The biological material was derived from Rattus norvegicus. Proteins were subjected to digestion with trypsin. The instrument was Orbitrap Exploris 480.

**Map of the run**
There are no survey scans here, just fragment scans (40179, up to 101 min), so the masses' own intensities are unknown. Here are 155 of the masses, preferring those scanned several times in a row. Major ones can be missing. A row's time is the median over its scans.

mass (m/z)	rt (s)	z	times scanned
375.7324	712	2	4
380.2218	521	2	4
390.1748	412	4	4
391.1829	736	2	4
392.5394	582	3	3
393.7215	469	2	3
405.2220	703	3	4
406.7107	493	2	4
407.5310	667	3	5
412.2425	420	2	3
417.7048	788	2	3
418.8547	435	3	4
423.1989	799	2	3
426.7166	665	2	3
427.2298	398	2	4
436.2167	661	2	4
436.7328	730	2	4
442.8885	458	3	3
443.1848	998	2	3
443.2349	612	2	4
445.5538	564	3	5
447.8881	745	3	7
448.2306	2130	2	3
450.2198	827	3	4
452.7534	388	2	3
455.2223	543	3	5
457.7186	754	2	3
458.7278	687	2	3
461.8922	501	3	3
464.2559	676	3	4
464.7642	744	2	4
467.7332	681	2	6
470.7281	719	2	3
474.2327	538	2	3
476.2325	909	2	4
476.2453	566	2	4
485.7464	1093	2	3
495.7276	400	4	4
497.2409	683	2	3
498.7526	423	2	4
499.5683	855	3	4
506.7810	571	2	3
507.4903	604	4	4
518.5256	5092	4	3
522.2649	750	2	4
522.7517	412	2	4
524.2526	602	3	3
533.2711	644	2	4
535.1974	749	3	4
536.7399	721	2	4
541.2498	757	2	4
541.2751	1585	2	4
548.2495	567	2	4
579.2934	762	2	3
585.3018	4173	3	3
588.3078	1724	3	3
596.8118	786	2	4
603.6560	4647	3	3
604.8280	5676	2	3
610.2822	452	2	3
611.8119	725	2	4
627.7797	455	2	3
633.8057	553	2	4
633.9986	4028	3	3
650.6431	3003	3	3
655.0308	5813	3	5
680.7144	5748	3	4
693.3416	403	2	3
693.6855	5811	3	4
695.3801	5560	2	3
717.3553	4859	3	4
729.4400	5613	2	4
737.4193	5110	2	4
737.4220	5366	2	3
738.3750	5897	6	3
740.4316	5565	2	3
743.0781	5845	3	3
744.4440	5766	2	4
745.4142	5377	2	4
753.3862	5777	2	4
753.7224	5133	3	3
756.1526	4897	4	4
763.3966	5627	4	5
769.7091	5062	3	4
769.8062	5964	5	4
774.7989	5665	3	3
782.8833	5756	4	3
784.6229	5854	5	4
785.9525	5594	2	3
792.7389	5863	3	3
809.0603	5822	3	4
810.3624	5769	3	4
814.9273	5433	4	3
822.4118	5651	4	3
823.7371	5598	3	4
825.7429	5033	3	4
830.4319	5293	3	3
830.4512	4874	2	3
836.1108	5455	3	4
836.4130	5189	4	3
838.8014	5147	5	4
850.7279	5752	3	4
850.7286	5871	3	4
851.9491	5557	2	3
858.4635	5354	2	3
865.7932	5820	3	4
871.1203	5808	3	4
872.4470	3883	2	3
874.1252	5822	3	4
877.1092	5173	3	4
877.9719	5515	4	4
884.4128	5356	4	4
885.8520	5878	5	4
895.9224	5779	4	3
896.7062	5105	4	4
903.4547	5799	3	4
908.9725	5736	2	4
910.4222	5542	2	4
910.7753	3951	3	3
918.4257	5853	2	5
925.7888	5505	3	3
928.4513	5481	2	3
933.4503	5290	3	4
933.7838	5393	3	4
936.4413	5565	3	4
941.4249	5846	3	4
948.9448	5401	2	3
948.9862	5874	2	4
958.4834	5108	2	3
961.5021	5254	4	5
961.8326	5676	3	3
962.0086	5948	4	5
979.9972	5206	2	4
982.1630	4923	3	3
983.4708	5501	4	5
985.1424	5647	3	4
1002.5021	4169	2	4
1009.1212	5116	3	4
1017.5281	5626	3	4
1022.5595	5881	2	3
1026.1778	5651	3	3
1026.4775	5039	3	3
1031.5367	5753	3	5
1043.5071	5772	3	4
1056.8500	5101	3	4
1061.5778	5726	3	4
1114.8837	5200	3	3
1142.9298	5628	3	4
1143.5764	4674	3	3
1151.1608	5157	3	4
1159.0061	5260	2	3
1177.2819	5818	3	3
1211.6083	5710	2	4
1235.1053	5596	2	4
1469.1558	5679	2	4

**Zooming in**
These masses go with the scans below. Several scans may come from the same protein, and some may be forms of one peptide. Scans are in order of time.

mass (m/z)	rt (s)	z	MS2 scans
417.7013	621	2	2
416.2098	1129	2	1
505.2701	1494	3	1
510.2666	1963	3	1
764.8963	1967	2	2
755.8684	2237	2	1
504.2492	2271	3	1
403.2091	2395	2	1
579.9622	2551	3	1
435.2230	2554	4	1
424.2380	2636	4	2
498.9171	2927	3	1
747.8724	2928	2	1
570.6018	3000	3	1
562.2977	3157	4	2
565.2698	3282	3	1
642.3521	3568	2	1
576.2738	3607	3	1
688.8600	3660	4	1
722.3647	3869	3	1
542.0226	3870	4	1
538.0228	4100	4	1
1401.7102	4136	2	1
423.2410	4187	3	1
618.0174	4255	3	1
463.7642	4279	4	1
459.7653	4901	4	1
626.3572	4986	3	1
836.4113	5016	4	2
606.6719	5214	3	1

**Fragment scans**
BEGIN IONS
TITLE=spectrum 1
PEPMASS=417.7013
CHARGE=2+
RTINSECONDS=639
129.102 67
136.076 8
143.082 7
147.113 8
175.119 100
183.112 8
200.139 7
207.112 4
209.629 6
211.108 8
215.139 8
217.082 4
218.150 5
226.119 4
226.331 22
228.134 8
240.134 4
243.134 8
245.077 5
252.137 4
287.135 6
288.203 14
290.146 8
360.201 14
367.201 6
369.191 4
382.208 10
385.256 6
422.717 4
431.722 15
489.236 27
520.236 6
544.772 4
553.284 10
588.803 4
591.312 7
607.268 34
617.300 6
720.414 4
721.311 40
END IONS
Sequence: INSTEDR
Chance of being right: 95%
Peak labels: 175.119 y1, 200.139 a2, 211.108 b2-NH3, 217.082 int. ED-CO, 228.134 b2, 245.077 int. ED, 290.146 y2, 520.236 y4, 607.268 y5, 721.311 y6

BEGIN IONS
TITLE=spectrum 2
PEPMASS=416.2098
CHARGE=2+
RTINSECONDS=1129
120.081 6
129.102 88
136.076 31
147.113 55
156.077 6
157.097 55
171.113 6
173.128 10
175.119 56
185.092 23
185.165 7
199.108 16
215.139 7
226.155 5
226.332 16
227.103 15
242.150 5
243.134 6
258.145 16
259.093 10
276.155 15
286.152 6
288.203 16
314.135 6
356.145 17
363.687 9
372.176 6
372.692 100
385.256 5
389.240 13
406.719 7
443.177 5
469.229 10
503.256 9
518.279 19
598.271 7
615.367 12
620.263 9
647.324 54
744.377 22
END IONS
Sequence: SPEELEK
Chance of being right: 50%
Alternatives: SPEEIEK (50%)
The sequence fits with Ile and with Leu.
Peak labels, taking the likeliest candidate: 129.102 y1-H2O, 147.113 y1, 157.097 a2, 185.092 b2, 199.108 int. PE-CO, 215.139 int. EL-CO, 227.103 int. PE, 243.134 int. EL, 258.145 y2-H2O, 259.093 int. EE, 276.155 y2, 314.135 b3, 356.145 int. PEE, 363.687 y6-H2O++, 372.176 int. EEL, 372.692 y6++, 389.240 y3, 443.177 b4, 469.229 int. PEEL, 518.279 y4, 598.271 int. PEELE, 647.324 y5, 744.377 y6

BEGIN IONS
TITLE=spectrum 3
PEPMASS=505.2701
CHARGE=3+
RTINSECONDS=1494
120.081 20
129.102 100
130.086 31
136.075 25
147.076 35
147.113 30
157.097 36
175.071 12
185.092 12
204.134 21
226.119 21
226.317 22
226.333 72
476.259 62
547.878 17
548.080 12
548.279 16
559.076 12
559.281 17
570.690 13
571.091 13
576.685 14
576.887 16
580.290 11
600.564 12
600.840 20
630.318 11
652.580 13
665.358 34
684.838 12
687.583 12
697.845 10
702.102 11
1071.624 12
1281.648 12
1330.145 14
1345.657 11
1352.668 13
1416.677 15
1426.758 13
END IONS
Sequence: SPEEARKELQAAGK
Chance of being right: 90%
Peak labels: 129.102 y1-H2O, 130.086 y1-NH3, 147.113 y1, 157.097 a2, 185.092 b2, 204.134 y2, 476.259 y13+++, 600.840 y11++, 665.358 y12++, 1071.624 y10, 1426.758 y13

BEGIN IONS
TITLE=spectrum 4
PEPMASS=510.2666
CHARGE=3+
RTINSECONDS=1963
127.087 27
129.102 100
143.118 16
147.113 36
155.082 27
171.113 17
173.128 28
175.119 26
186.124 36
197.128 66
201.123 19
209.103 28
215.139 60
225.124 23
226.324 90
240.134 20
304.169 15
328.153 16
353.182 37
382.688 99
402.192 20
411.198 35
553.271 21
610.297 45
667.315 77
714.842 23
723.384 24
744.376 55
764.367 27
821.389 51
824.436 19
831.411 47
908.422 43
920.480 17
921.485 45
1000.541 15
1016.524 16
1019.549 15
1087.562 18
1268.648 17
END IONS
Sequence: ELQAAGKSPEELEK
Chance of being right: 90%
Peak labels: 129.102 y1-H2O, 147.113 y1, 215.139 a2, 225.124 b2-H2O, 353.182 b3-H2O, 744.376 y6, 831.411 y7, 1016.524 y9, 1087.562 y10, 1268.648 y12-H2O
Probable second peptide in the scan: LSGPGGSGSFR (2+), giving 175.119 y1, 201.123 b2, 553.271 y5, 610.297 y6, 667.315 y7, 764.367 y8, 821.389 y9, 908.422 y10

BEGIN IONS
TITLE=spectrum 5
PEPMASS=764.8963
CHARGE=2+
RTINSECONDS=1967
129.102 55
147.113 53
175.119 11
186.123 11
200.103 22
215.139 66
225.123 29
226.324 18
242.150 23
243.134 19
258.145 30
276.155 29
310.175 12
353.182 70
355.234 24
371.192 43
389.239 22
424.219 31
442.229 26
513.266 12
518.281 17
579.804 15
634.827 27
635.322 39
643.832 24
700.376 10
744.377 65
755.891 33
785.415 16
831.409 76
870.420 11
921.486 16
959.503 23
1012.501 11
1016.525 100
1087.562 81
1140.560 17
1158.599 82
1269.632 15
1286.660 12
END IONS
Same neutral mass as scan 4, at another charge and at about the same time. The peaks in common include that scan's y1, y6, y7, y9 and y10.
Sequence: ELQAAGKSPEELEK
Chance of being right: 99%
Peak labels: 129.102 y1-H2O, 147.113 y1, 186.123 int. GK, 200.103 int. QA, 215.139 a2, 225.123 b2-H2O, 242.150 int. LQ, 243.134 b2, 258.145 y2-H2O, 276.155 y2, 353.182 b3-H2O, 371.192 b3, 389.239 y3, 424.219 b4-H2O, 442.229 b4, 513.266 b5, 518.281 y4, 579.804 y11++, 634.827 y12-H2O++, 635.322 y12-NH3++, 643.832 y12++, 700.376 y13++, 744.377 y6, 755.891 p-H2O++, 785.415 b8, 831.409 y7, 959.503 y8, 1016.525 y9, 1087.562 y10, 1140.560 b11, 1158.599 y11, 1269.632 y12-NH3, 1286.660 y12

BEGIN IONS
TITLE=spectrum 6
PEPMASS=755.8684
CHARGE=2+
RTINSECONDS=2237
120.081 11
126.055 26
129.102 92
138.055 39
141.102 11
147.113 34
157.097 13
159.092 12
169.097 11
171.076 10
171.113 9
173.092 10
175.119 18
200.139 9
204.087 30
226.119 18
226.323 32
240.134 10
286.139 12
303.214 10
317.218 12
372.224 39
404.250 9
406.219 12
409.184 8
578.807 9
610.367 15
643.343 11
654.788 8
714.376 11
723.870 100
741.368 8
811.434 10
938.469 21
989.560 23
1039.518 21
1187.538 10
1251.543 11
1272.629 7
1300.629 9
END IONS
Sequence: GVEAARDNM(+15.99)FSGLK
Chance of being right: 90%
Peak labels: 120.081 immonium F, 129.102 a2, 147.113 y1, 157.097 b2, 286.139 b3, 317.218 y3, 404.250 y4, 723.870 p-CH4SO++, 1187.538 b12-CH4SO, 1251.543 b12, 1300.629 b13-CH4SO

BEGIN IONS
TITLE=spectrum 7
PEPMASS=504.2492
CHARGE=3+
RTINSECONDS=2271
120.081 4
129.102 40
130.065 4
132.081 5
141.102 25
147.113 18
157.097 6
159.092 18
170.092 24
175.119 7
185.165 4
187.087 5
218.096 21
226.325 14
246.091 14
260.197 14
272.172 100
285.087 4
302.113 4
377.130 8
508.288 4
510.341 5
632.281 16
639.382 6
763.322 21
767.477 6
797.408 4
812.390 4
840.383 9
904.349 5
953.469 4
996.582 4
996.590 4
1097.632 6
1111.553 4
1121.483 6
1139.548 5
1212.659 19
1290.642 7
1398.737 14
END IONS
Sequence: GVEAARDNM(+15.99)FSGLK
Chance of being right: 90%
Peak labels: 120.081 immonium F, 129.102 a2, 147.113 y1, 157.097 b2, 260.197 y2, 812.390 y7, 1290.642 y12-CH4SO
Probable second peptide in the scan: IWDTTQKEHILK (3+), giving 510.341 y4, 639.382 y5, 767.477 y6, 996.582 y8, 1097.632 y9, 1139.548 b9, 1212.659 y10, 1398.737 y11

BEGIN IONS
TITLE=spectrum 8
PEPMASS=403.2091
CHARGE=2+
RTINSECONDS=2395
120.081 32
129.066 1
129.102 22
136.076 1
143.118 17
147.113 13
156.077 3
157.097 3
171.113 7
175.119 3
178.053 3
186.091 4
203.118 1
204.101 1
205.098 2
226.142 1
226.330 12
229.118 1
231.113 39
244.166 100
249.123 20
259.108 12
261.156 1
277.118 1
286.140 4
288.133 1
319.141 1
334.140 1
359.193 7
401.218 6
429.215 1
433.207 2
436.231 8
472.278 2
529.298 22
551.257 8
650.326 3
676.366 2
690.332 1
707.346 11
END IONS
Sequence: EFGIDPK
Chance of being right: 99%
Peak labels: 120.081 immonium F, 129.102 y1-H2O, 143.118 int. GI-CO, 147.113 y1, 171.113 int. GI, 205.098 int. FG, 229.118 int. ID, 244.166 y2, 249.123 a2, 259.108 b2-H2O, 277.118 b2, 286.140 int. GID, 334.140 b3, 359.193 y3, 429.215 b4-H2O, 433.207 int. FGID, 472.278 y4, 529.298 y5, 676.366 y6

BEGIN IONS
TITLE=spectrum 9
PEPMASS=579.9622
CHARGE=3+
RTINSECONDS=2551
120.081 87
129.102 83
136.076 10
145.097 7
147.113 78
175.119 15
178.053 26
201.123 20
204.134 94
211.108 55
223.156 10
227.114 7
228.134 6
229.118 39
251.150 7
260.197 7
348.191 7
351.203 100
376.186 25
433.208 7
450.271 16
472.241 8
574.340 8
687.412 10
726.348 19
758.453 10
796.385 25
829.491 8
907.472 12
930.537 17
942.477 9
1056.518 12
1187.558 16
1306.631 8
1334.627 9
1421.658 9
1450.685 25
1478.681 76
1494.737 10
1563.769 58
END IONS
Sequence: SRGVEAARDNMFSGLK
Chance of being right: 99%
Peak labels: 120.081 immonium F, 129.102 y1-H2O, 147.113 y1, 227.114 b2-NH3, 260.197 y2, 796.385 b15++, 942.477 b9, 1056.518 b10, 1187.558 b11, 1306.631 a12, 1334.627 b12, 1421.658 b13, 1450.685 a14, 1478.681 b14, 1494.737 y14
Probable second peptide in the scan: DITAALAAERK (2+), giving 229.118 b2, 472.241 b5, 687.412 y6, 758.453 y7, 829.491 y8, 930.537 y9

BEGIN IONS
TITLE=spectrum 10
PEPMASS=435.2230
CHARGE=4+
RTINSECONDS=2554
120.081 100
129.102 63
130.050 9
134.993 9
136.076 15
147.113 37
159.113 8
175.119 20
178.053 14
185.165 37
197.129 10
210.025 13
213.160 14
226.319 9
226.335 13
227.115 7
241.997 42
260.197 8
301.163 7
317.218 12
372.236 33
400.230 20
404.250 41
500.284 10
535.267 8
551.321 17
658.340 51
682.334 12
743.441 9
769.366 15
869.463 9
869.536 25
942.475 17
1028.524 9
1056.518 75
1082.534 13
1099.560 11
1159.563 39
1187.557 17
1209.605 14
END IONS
Same neutral mass as scan 9, at another charge and at about the same time. The peaks in common include that scan's b9, b10, b11, y1 and y2.
Sequence: SRGVEAARDNMFSGLK
Chance of being right: 99%
Peak labels: 120.081 immonium F, 129.102 y1-H2O, 147.113 y1, 159.113 y3++, 227.115 b2-NH3, 260.197 y2, 301.163 b3, 317.218 y3, 372.236 a4, 400.230 b4, 404.250 y4, 551.321 y5, 942.475 b9, 1028.524 a10, 1056.518 b10, 1159.563 a11, 1187.557 b11, 1209.605 y11

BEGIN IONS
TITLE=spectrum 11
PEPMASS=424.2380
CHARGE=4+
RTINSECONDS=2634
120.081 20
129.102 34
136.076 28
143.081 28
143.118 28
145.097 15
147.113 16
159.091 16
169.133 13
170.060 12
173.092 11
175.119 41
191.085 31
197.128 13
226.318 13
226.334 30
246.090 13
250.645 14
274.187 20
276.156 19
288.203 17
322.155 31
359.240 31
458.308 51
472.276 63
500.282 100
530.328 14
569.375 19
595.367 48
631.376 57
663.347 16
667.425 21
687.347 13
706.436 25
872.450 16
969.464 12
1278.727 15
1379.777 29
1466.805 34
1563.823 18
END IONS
Against scan 1, the neutral mass is about 859.53 Da heavier. Shared peaks include that scan's y1. Moved by the same mass: scan 1's y4 to 1379.777 (y12 here), y5 to 1466.805 (y13 here).
Sequence: INSTEDRAVLHVALR
Chance of being right: 99%
Peak labels: 175.119 y1, 288.203 y2, 359.240 y3, 458.308 y4, 595.367 y5, 969.464 b9-NH3, 1278.727 y11, 1379.777 y12, 1466.805 y13, 1563.823 y14-NH3

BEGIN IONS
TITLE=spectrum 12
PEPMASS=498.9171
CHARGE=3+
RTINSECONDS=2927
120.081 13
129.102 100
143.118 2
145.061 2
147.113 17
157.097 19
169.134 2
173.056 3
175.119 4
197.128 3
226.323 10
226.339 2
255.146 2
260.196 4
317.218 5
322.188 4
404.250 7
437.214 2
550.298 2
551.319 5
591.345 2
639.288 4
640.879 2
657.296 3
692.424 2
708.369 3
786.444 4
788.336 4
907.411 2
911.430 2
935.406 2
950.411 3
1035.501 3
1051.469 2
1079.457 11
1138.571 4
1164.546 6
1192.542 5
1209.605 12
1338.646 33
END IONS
Against scan 6, this peptide measures about 15.99 Da lighter. The peaks in common include that scan's b2, y1, y3 and y4.
Sequence: GVEAARDNMFSGLK
Chance of being right: 99%
Peak labels: 120.081 immonium F, 129.102 a2, 145.061 int. SG, 147.113 y1, 157.097 b2, 260.196 y2, 317.218 y3, 404.250 y4, 551.319 y5, 911.430 y8, 1138.571 y10, 1209.605 y11, 1338.646 y12

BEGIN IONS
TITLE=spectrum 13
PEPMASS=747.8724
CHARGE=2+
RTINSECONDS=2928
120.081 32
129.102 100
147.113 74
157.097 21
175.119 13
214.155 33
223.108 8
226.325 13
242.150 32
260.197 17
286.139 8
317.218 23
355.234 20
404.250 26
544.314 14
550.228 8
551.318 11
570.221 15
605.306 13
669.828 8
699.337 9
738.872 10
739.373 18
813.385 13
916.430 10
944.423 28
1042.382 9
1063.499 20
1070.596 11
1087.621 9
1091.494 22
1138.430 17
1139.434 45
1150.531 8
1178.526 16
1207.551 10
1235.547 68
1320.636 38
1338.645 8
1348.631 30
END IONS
Same neutral mass as scan 12, in a different charge state and at about the same time. The peaks in common include scan 12's b2, y1, y2, y3, y4, y5 and y12.
Sequence: GVEAARDNMFSGLK
Chance of being right: 99%
Peak labels: 120.081 immonium F, 129.102 a2, 147.113 y1, 157.097 b2, 260.197 y2, 286.139 b3, 317.218 y3, 404.250 y4, 551.318 y5, 605.306 y11++, 669.828 y12++, 699.337 b7, 738.872 p-H2O++, 813.385 b8, 916.430 a9, 944.423 b9, 1063.499 a10, 1091.494 b10, 1150.531 a11, 1178.526 b11, 1207.551 a12, 1235.547 b12, 1320.636 y12-H2O, 1338.645 y12, 1348.631 b13

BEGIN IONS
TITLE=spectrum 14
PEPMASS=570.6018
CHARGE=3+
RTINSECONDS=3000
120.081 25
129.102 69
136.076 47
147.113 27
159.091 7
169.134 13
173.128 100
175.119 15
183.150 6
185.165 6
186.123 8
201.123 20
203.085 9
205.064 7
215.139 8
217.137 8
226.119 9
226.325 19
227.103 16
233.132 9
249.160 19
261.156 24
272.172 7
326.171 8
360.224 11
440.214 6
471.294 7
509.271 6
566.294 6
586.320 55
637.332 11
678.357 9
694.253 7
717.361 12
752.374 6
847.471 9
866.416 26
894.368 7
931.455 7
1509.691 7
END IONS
Sequence: SIMM(+15.99)DGKDVMPEVNK
Chance of being right: 55%
Alternatives: SIM(+15.99)MDGKDVMPEVNK (45%)
Too few site-determining ions to place the modification firmly.
Peak labels, taking the likeliest candidate: 129.102 y1-H2O, 147.113 y1, 173.128 a2, 201.123 b2, 261.156 y2, 326.171 int. PEV, 360.224 y3, 440.214 int. PEVN, 586.320 y5, 717.361 y6, 894.368 b8, 931.455 y8

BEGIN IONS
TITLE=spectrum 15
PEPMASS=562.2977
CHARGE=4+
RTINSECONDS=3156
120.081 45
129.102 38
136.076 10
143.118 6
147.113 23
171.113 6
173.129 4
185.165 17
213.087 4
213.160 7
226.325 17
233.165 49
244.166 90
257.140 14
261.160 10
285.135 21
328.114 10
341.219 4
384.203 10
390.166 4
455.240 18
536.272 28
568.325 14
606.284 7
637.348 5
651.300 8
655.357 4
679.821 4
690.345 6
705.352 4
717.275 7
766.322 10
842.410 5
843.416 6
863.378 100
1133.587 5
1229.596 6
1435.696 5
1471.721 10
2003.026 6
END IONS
Sequence: HFVALSTNTDKVKEFGIDPK
Chance of being right: 90%
Peak labels: 120.081 immonium F, 129.102 y1-H2O, 147.113 y1, 244.166 y2, 257.140 a2, 285.135 b2, 384.203 b3, 455.240 b4, 568.325 b5, 637.348 b6-H2O, 655.357 b6, 2003.026 b18
Probable second peptide in the scan: LFPDDPYEK (2+), giving 261.160 b2, 536.272 y4, 651.300 y5, 766.322 y6, 863.378 y7

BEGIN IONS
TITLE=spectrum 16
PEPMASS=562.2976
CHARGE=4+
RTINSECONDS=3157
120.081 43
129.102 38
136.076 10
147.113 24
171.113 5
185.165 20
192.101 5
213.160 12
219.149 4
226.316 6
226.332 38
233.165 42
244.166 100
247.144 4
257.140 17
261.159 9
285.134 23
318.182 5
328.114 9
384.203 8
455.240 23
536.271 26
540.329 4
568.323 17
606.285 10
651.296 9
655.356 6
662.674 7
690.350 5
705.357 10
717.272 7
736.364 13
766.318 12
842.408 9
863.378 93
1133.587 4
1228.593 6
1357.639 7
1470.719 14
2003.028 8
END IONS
Same precursor as scan 15 and at about the same time. The peaks in common include that scan's b2, b3, b4, b5, b6, b18, y1 and y2.
Sequence: HFVALSTNTDKVKEFGIDPK
Chance of being right: 90%
Peak labels: 120.081 immonium F, 129.102 y1-H2O, 147.113 y1, 244.166 y2, 257.140 a2, 285.134 b2, 318.182 int. FVA, 384.203 b3, 455.240 b4, 540.329 a5, 568.323 b5, 655.356 b6, 2003.028 b18

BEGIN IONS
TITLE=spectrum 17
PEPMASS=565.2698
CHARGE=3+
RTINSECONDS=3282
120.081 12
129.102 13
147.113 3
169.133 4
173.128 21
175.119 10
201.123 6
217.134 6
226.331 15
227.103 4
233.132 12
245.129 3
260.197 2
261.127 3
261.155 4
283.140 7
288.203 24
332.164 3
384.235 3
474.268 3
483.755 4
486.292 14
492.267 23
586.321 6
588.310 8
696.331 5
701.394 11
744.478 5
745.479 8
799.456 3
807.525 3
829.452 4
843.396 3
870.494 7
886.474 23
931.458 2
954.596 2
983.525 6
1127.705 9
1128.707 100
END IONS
Sequence: SIMMDGKDVMPEVNK
Chance of being right: 90%
Peak labels: 129.102 y1-H2O, 147.113 y1, 173.128 a2, 201.123 b2, 261.155 y2, 332.164 b3, 586.321 y5, 931.458 y8
Probable second peptide in the scan: FPGQLNADLR (2+), giving 175.119 y1, 245.129 b2, 288.203 y2, 474.268 y4, 588.310 y5, 701.394 y6, 829.452 y7, 843.396 b8, 886.474 y8, 983.525 y9

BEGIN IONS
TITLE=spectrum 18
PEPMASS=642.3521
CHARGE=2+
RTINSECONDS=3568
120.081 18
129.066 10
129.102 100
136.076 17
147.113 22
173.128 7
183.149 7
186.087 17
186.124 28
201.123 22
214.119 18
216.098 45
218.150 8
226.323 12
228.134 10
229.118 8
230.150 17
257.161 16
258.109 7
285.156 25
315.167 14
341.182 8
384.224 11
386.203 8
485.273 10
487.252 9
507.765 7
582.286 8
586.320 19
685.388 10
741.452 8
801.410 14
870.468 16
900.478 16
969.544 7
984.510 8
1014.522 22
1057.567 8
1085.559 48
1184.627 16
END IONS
Sequence: EVLHM(+15.99)LVDLAK
Chance of being right: 90%
Peak labels: 129.102 y1-H2O, 147.113 y1, 201.123 a2, 218.150 y2, 229.118 b2, 741.452 y7-CH4SO

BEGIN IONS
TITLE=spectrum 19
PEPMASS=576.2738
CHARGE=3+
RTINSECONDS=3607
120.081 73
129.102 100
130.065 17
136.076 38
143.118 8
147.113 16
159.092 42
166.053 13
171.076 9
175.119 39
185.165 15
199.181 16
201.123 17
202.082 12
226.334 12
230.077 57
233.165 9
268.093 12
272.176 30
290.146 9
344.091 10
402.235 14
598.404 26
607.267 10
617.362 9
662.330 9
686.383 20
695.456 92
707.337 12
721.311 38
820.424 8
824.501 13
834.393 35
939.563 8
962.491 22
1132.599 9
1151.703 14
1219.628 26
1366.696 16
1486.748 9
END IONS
Against scan 1, this peptide measures about 892.41 Da heavier. Recurring here: that scan's y1, y2, y5 and y6.
Sequence: DNMFSGLKINSTEDR
Chance of being right: 99%
Peak labels: 120.081 immonium F, 175.119 y1, 202.082 a2, 230.077 b2, 290.146 y2, 344.091 b3-NH3, 607.267 y5, 721.311 y6, 834.393 y7, 962.491 y8, 1132.599 y10, 1219.628 y11, 1366.696 y12

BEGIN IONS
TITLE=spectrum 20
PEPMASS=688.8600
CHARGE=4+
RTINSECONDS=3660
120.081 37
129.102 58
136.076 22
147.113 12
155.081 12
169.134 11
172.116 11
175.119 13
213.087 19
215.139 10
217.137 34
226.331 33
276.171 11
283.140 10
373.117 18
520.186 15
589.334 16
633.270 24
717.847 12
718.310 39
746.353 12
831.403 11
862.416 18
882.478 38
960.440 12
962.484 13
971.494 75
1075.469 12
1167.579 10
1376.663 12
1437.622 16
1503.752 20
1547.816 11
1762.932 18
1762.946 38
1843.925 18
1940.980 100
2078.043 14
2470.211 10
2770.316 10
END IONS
Sequence: MIPC(+57.02)DFLIPVQTQHPIRN(+0.98)GLHHK
Chance of being right: 40%
Peak labels: 120.081 immonium F, 129.102 y1-H2O, 147.113 y1, 217.137 a2, 1762.946 y15

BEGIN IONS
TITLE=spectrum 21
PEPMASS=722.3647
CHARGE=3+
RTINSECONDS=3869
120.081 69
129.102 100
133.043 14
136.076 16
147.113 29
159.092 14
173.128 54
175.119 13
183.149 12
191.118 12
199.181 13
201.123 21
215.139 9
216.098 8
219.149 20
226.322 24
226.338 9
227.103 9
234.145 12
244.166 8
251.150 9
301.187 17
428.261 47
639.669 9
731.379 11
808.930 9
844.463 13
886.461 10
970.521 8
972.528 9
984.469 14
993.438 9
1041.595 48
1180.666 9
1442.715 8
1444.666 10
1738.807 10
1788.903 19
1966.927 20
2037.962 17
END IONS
Sequence: SIMM(+15.99)DGKDVMPEVNKVLDK
Chance of being right: 35%
Alternatives: SIM(+15.99)MDGKDVMPEVNKVLDK (25%)
Too few site-determining ions to place the modification firmly.
Peak labels, taking the likeliest candidate: 129.102 y1-H2O, 147.113 y1, 173.128 a2, 201.123 b2, 993.438 b9, 1041.595 y9

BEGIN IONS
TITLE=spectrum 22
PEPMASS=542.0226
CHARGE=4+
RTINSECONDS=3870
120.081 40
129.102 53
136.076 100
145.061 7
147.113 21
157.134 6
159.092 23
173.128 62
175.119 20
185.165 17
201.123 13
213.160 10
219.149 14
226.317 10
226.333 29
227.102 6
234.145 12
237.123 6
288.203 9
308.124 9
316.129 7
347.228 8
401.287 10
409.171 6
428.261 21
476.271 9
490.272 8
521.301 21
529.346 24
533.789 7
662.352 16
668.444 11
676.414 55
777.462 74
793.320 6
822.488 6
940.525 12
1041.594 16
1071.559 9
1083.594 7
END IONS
Sequence: SIMMDGKDVM(+15.99)PEVNKVLDK
Chance of being right: 25%
Alternatives: SIMM(+15.99)DGKDVMPEVNKVLDK (20%); SIM(+15.99)MDGKDVMPEVNKVLDK (15%)
Too few site-determining ions to place the modification firmly.
Peak labels, taking the likeliest candidate: 129.102 y1-H2O, 147.113 y1, 173.128 a2, 201.123 b2, 521.301 y9++, 1041.594 y9
Probable second peptide in the scan: SGYTFQLLR (2+), giving 145.061 b2, 175.119 y1, 288.203 y2, 308.124 b3, 401.287 y3, 409.171 b4, 529.346 y4, 676.414 y5, 777.462 y6, 940.525 y7

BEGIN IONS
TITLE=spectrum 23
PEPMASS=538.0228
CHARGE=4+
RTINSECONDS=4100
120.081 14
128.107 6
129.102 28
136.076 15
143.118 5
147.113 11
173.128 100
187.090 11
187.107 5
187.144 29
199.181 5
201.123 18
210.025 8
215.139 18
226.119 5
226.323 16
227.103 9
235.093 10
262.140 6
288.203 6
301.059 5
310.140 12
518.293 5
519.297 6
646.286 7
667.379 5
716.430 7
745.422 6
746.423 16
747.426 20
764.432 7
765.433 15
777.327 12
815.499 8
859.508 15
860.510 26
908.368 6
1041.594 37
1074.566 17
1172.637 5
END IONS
Against scan 17, this peptide measures about 455.27 Da heavier. The peaks in common include that scan's b2 and y1. Shifted by that mass: that scan's y2 to 716.430 (y6 here), y5 to 1041.594 (y9 here).
Sequence: SIMMDGKDVMPEVNKVLDK
Chance of being right: 90%
Peak labels: 129.102 y1-H2O, 147.113 y1, 173.128 a2, 201.123 b2, 262.140 y2, 667.379 int. PEVNKV, 716.430 y6, 815.499 y7, 1041.594 y9, 1172.637 y10

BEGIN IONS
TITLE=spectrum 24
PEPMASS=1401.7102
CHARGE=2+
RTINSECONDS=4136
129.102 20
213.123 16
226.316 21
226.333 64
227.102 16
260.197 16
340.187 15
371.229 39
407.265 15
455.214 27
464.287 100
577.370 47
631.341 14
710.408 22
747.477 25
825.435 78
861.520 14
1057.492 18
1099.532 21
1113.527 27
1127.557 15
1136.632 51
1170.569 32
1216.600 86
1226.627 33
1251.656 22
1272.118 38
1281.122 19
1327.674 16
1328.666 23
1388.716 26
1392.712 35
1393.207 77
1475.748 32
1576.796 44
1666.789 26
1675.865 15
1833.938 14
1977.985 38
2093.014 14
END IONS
Sequence: KIEPELDGSSAVTSHDSSTNGLIGFIK
Chance of being right: 99%
Peak labels: 129.102 y1-H2O, 227.102 int. EP, 260.197 y2, 340.187 int. IEP, 371.229 b3, 407.265 y3, 455.214 int. PELD, 464.287 y4, 577.370 y5, 710.408 b6, 747.477 y7, 825.435 b7, 861.520 y8, 1113.527 b22++, 1127.557 b11, 1136.632 y11, 1216.600 y24++, 1226.627 b12, 1251.656 y12, 1272.118 b25++, 1281.122 y25++, 1327.674 b13, 1328.666 b26++, 1388.716 y13, 1392.712 p-H2O++, 1393.207 p-NH3++, 1475.748 y14, 1576.796 y15, 1666.789 b16, 1675.865 y16, 1833.938 y18, 1977.985 y20, 2093.014 y21

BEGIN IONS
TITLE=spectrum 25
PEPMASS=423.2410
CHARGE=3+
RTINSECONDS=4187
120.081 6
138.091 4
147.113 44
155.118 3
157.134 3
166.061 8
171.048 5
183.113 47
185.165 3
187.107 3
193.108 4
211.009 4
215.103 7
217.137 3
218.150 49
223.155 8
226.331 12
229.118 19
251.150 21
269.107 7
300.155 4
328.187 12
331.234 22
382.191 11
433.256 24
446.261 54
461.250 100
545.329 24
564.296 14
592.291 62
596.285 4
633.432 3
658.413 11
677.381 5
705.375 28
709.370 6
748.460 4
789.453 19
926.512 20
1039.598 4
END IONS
Relative to scan 18, the neutral mass is about 15.99 Da lighter. Shared peaks include scan 18's b2, y1 and y2.
Sequence: EVLHMLVDLAK
Chance of being right: 99%
Peak labels: 147.113 y1, 187.107 int. VD-CO, 215.103 int. VD, 218.150 y2, 223.155 int. LH-CO, 229.118 b2, 251.150 int. LH, 269.107 int. HM, 300.155 int. DLA, 328.187 int. LVD, 331.234 y3, 382.191 int. LHM, 446.261 y4, 461.250 b4-H2O, 545.329 y5, 592.291 b5-H2O, 658.413 y6, 705.375 b6-H2O, 789.453 y7, 926.512 y8, 1039.598 y9

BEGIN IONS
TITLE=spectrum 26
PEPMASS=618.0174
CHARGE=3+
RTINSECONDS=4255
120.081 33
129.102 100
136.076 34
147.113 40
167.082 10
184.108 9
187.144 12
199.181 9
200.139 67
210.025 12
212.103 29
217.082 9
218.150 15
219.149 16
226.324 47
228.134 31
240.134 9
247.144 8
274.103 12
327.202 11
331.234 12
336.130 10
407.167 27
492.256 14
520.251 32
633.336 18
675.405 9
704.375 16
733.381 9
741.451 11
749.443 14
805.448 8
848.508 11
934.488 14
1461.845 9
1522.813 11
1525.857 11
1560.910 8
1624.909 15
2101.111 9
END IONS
Against scan 25, the neutral mass is about 584.33 Da heavier. Shared peaks include that scan's y1, y2 and y3.
Sequence: NLVNKEVLHM(+15.99)LVDLAK
Chance of being right: 90%
Peak labels: 129.102 y1-H2O, 147.113 y1, 200.139 a2, 218.150 y2, 228.134 b2, 327.202 b3, 331.234 y3, 741.451 y7-CH4SO, 805.448 y7, 1461.845 y13-CH4SO, 1560.910 y14-CH4SO, 1624.909 y14

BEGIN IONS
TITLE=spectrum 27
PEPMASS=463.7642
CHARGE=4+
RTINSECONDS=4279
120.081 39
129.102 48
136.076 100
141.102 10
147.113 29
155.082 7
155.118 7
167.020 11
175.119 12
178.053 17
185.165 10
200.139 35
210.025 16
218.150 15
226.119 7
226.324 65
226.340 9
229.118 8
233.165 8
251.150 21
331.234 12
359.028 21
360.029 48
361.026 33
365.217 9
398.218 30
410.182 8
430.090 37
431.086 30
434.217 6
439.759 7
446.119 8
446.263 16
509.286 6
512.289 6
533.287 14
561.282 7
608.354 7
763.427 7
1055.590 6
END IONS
The same neutral mass as scan 26, at another charge and at about the same time. Recurring here: that scan's y1, y2 and y3.
Sequence: NLVNKEVLHM(+15.99)LVDLAK
Chance of being right: 90%
Peak labels: 129.102 y1-H2O, 147.113 y1, 200.139 a2, 218.150 y2, 331.234 y3, 446.263 y4, 509.286 y13+++, 763.427 y13++, 1055.590 y9

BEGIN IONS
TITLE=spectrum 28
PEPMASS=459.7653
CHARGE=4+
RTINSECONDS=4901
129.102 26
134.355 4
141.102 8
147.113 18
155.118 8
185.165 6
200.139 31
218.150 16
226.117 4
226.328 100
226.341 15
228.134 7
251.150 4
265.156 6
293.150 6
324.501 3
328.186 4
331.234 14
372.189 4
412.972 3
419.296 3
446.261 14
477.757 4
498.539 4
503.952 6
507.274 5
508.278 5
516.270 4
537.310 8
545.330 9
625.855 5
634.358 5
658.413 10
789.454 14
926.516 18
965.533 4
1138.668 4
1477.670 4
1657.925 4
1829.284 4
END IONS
Relative to scan 27, the neutral mass is about 16.00 Da lighter. Recurring here: scan 27's y1, y2, y3 and y4. Shifted by that mass, divided by the ion's charge: that scan's y13+++ to 503.952.
Sequence: NLVNKEVLHMLVDLAK
Chance of being right: 99%
Peak labels: 129.102 y1-H2O, 147.113 y1, 200.139 a2, 218.150 y2, 228.134 b2, 251.150 int. LH, 328.186 int. LVD, 331.234 y3, 372.189 int. NKE, 446.261 y4, 503.952 y13+++, 545.330 y5, 634.358 y11++, 658.413 y6, 789.454 y7, 926.516 y8, 1138.668 y10

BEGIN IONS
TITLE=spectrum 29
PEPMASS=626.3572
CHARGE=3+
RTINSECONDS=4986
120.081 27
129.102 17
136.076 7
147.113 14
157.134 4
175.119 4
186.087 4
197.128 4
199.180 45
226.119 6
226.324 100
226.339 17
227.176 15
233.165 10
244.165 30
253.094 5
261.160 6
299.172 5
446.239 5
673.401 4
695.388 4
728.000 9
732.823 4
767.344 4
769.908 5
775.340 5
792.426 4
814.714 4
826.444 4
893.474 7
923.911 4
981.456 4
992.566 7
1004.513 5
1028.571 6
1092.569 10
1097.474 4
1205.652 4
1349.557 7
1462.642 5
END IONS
Sequence: ILLANFLAQTEALM(+15.99)KGK
Chance of being right: 90%
Peak labels: 120.081 immonium F, 129.102 y1-H2O, 147.113 y1, 199.180 a2, 227.176 b2, 299.172 int. LAN, 446.239 int. LANF, 792.426 y7, 893.474 y8, 1004.513 y9-NH3, 1028.571 y10-CH4SO, 1092.569 y10, 1205.652 y11

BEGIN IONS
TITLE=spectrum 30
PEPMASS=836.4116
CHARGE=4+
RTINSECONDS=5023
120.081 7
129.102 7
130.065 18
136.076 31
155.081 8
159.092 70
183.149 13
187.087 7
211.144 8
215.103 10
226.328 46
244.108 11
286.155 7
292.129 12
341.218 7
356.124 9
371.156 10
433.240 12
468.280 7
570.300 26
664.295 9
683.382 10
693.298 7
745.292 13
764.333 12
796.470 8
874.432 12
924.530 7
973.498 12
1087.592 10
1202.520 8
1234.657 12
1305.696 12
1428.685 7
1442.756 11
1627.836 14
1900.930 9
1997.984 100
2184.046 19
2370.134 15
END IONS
Sequence: VDYQTGPIVWGEPGTN(+0.98)GQHAFYQLIHQGTK
Chance of being right: 90%
Peak labels: 120.081 immonium F, 129.102 y1-H2O, 136.076 immonium Y, 155.081 int. GP, 159.092 immonium W, 183.149 int. PI-CO, 211.144 int. PI, 215.103 b2, 244.108 int. WG, 286.155 int. VW, 292.129 int. YQ, 371.156 int. PGTN(+0.98), 433.240 y4, 570.300 y5, 664.295 b6, 683.382 y6, 796.470 y7, 874.432 b8, 924.530 y8, 973.498 b9, 1087.592 y9, 1234.657 y10, 1305.696 y11, 1442.756 y12, 1627.836 y14, 1900.930 y17, 1997.984 y18, 2184.046 y20, 2370.134 y21

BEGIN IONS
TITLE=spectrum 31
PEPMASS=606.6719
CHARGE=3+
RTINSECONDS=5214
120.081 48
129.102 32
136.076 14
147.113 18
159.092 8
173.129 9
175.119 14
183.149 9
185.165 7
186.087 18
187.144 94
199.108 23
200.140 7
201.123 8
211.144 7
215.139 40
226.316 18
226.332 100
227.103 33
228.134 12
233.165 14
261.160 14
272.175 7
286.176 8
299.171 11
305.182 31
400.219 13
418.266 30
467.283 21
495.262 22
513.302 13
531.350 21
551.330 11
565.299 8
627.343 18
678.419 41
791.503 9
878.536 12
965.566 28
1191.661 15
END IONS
Sequence: TLANLNPESSLFIIASK
Chance of being right: 99%
Peak labels: 120.081 immonium F, 129.102 y1-H2O, 147.113 y1, 186.087 int. AN, 187.144 a2, 199.108 int. PE-CO, 200.140 int. NL-CO, 201.123 y4-NH3++, 215.139 b2, 227.103 int. PE, 228.134 int. NL, 233.165 int. LF-CO, 261.160 int. LF, 286.176 b3, 299.171 int. LAN, 305.182 y3, 400.219 b4, 418.266 y4, 513.302 b5, 531.350 y5, 627.343 b6, 678.419 y6, 791.503 y7, 878.536 y8, 965.566 y9, 1191.661 y11

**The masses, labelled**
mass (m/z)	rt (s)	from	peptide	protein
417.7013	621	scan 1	INSTEDR	Gpi
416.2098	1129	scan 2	SPEELEK (I or L uncertain)	Gpi (or a close relative)
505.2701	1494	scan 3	SPEEARKELQAAGK	Gpi
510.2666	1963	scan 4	ELQAAGKSPEELEK	Gpi
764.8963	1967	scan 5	ELQAAGKSPEELEK	Gpi
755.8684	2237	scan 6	GVEAARDNM(+15.99)FSGLK	Gpi
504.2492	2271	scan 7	GVEAARDNM(+15.99)FSGLK	Gpi
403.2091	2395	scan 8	EFGIDPK	Gpi
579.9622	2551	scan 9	SRGVEAARDNMFSGLK	Gpi
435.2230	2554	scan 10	SRGVEAARDNMFSGLK	Gpi
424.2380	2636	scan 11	INSTEDRAVLHVALR	Gpi
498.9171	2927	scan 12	GVEAARDNMFSGLK	Gpi
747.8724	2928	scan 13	GVEAARDNMFSGLK	Gpi
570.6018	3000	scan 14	SIMM(+15.99)DGKDVMPEVNK (site uncertain)	Gpi
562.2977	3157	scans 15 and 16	HFVALSTNTDKVKEFGIDPK	Gpi
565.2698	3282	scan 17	SIMMDGKDVMPEVNK	Gpi
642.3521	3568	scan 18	EVLHM(+15.99)LVDLAK	Gpi
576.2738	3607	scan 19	DNMFSGLKINSTEDR	Gpi
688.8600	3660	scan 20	MIPC(+57.02)DFLIPVQTQHPIRN(+0.98)GLHHK (only a guess)	Gpi, if the peptide is right
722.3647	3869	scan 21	SIMM(+15.99)DGKDVMPEVNKVLDK (only a guess)	Gpi, if the peptide is right
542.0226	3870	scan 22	SIMMDGKDVM(+15.99)PEVNKVLDK (only a guess)	Gpi, if the peptide is right
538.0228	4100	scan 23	SIMMDGKDVMPEVNKVLDK	Gpi
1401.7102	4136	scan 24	KIEPELDGSSAVTSHDSSTNGLIGFIK	Gpi
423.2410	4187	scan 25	EVLHMLVDLAK	Gpi
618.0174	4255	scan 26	NLVNKEVLHM(+15.99)LVDLAK	Gpi
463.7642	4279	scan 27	NLVNKEVLHM(+15.99)LVDLAK	Gpi
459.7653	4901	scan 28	NLVNKEVLHMLVDLAK	Gpi
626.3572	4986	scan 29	ILLANFLAQTEALM(+15.99)KGK	Gpi
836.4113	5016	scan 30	VDYQTGPIVWGEPGTN(+0.98)GQHAFYQLIHQGTK	Gpi
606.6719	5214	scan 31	TLANLNPESSLFIIASK	Gpi

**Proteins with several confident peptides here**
- Scans 1, 2, 3, 4, 5, 6, 7, 8, 9, 10, 11, 12, 13, 14, 15, 16, 17, 18, 19, 23, 24, 25, 26, 27, 28, 29, 30 and 31: 18 peptides of Glucose-6-phosphate isomerase (Gpi, Q6P6V0). These scans cover residues 58-104, 110-128, 195-211, 242-261, 371-400, 424-461 and 524-550 of its 558 residues. 1 of the peptides could also come from a close relative. Scans 20, 21 and 22 may belong here too.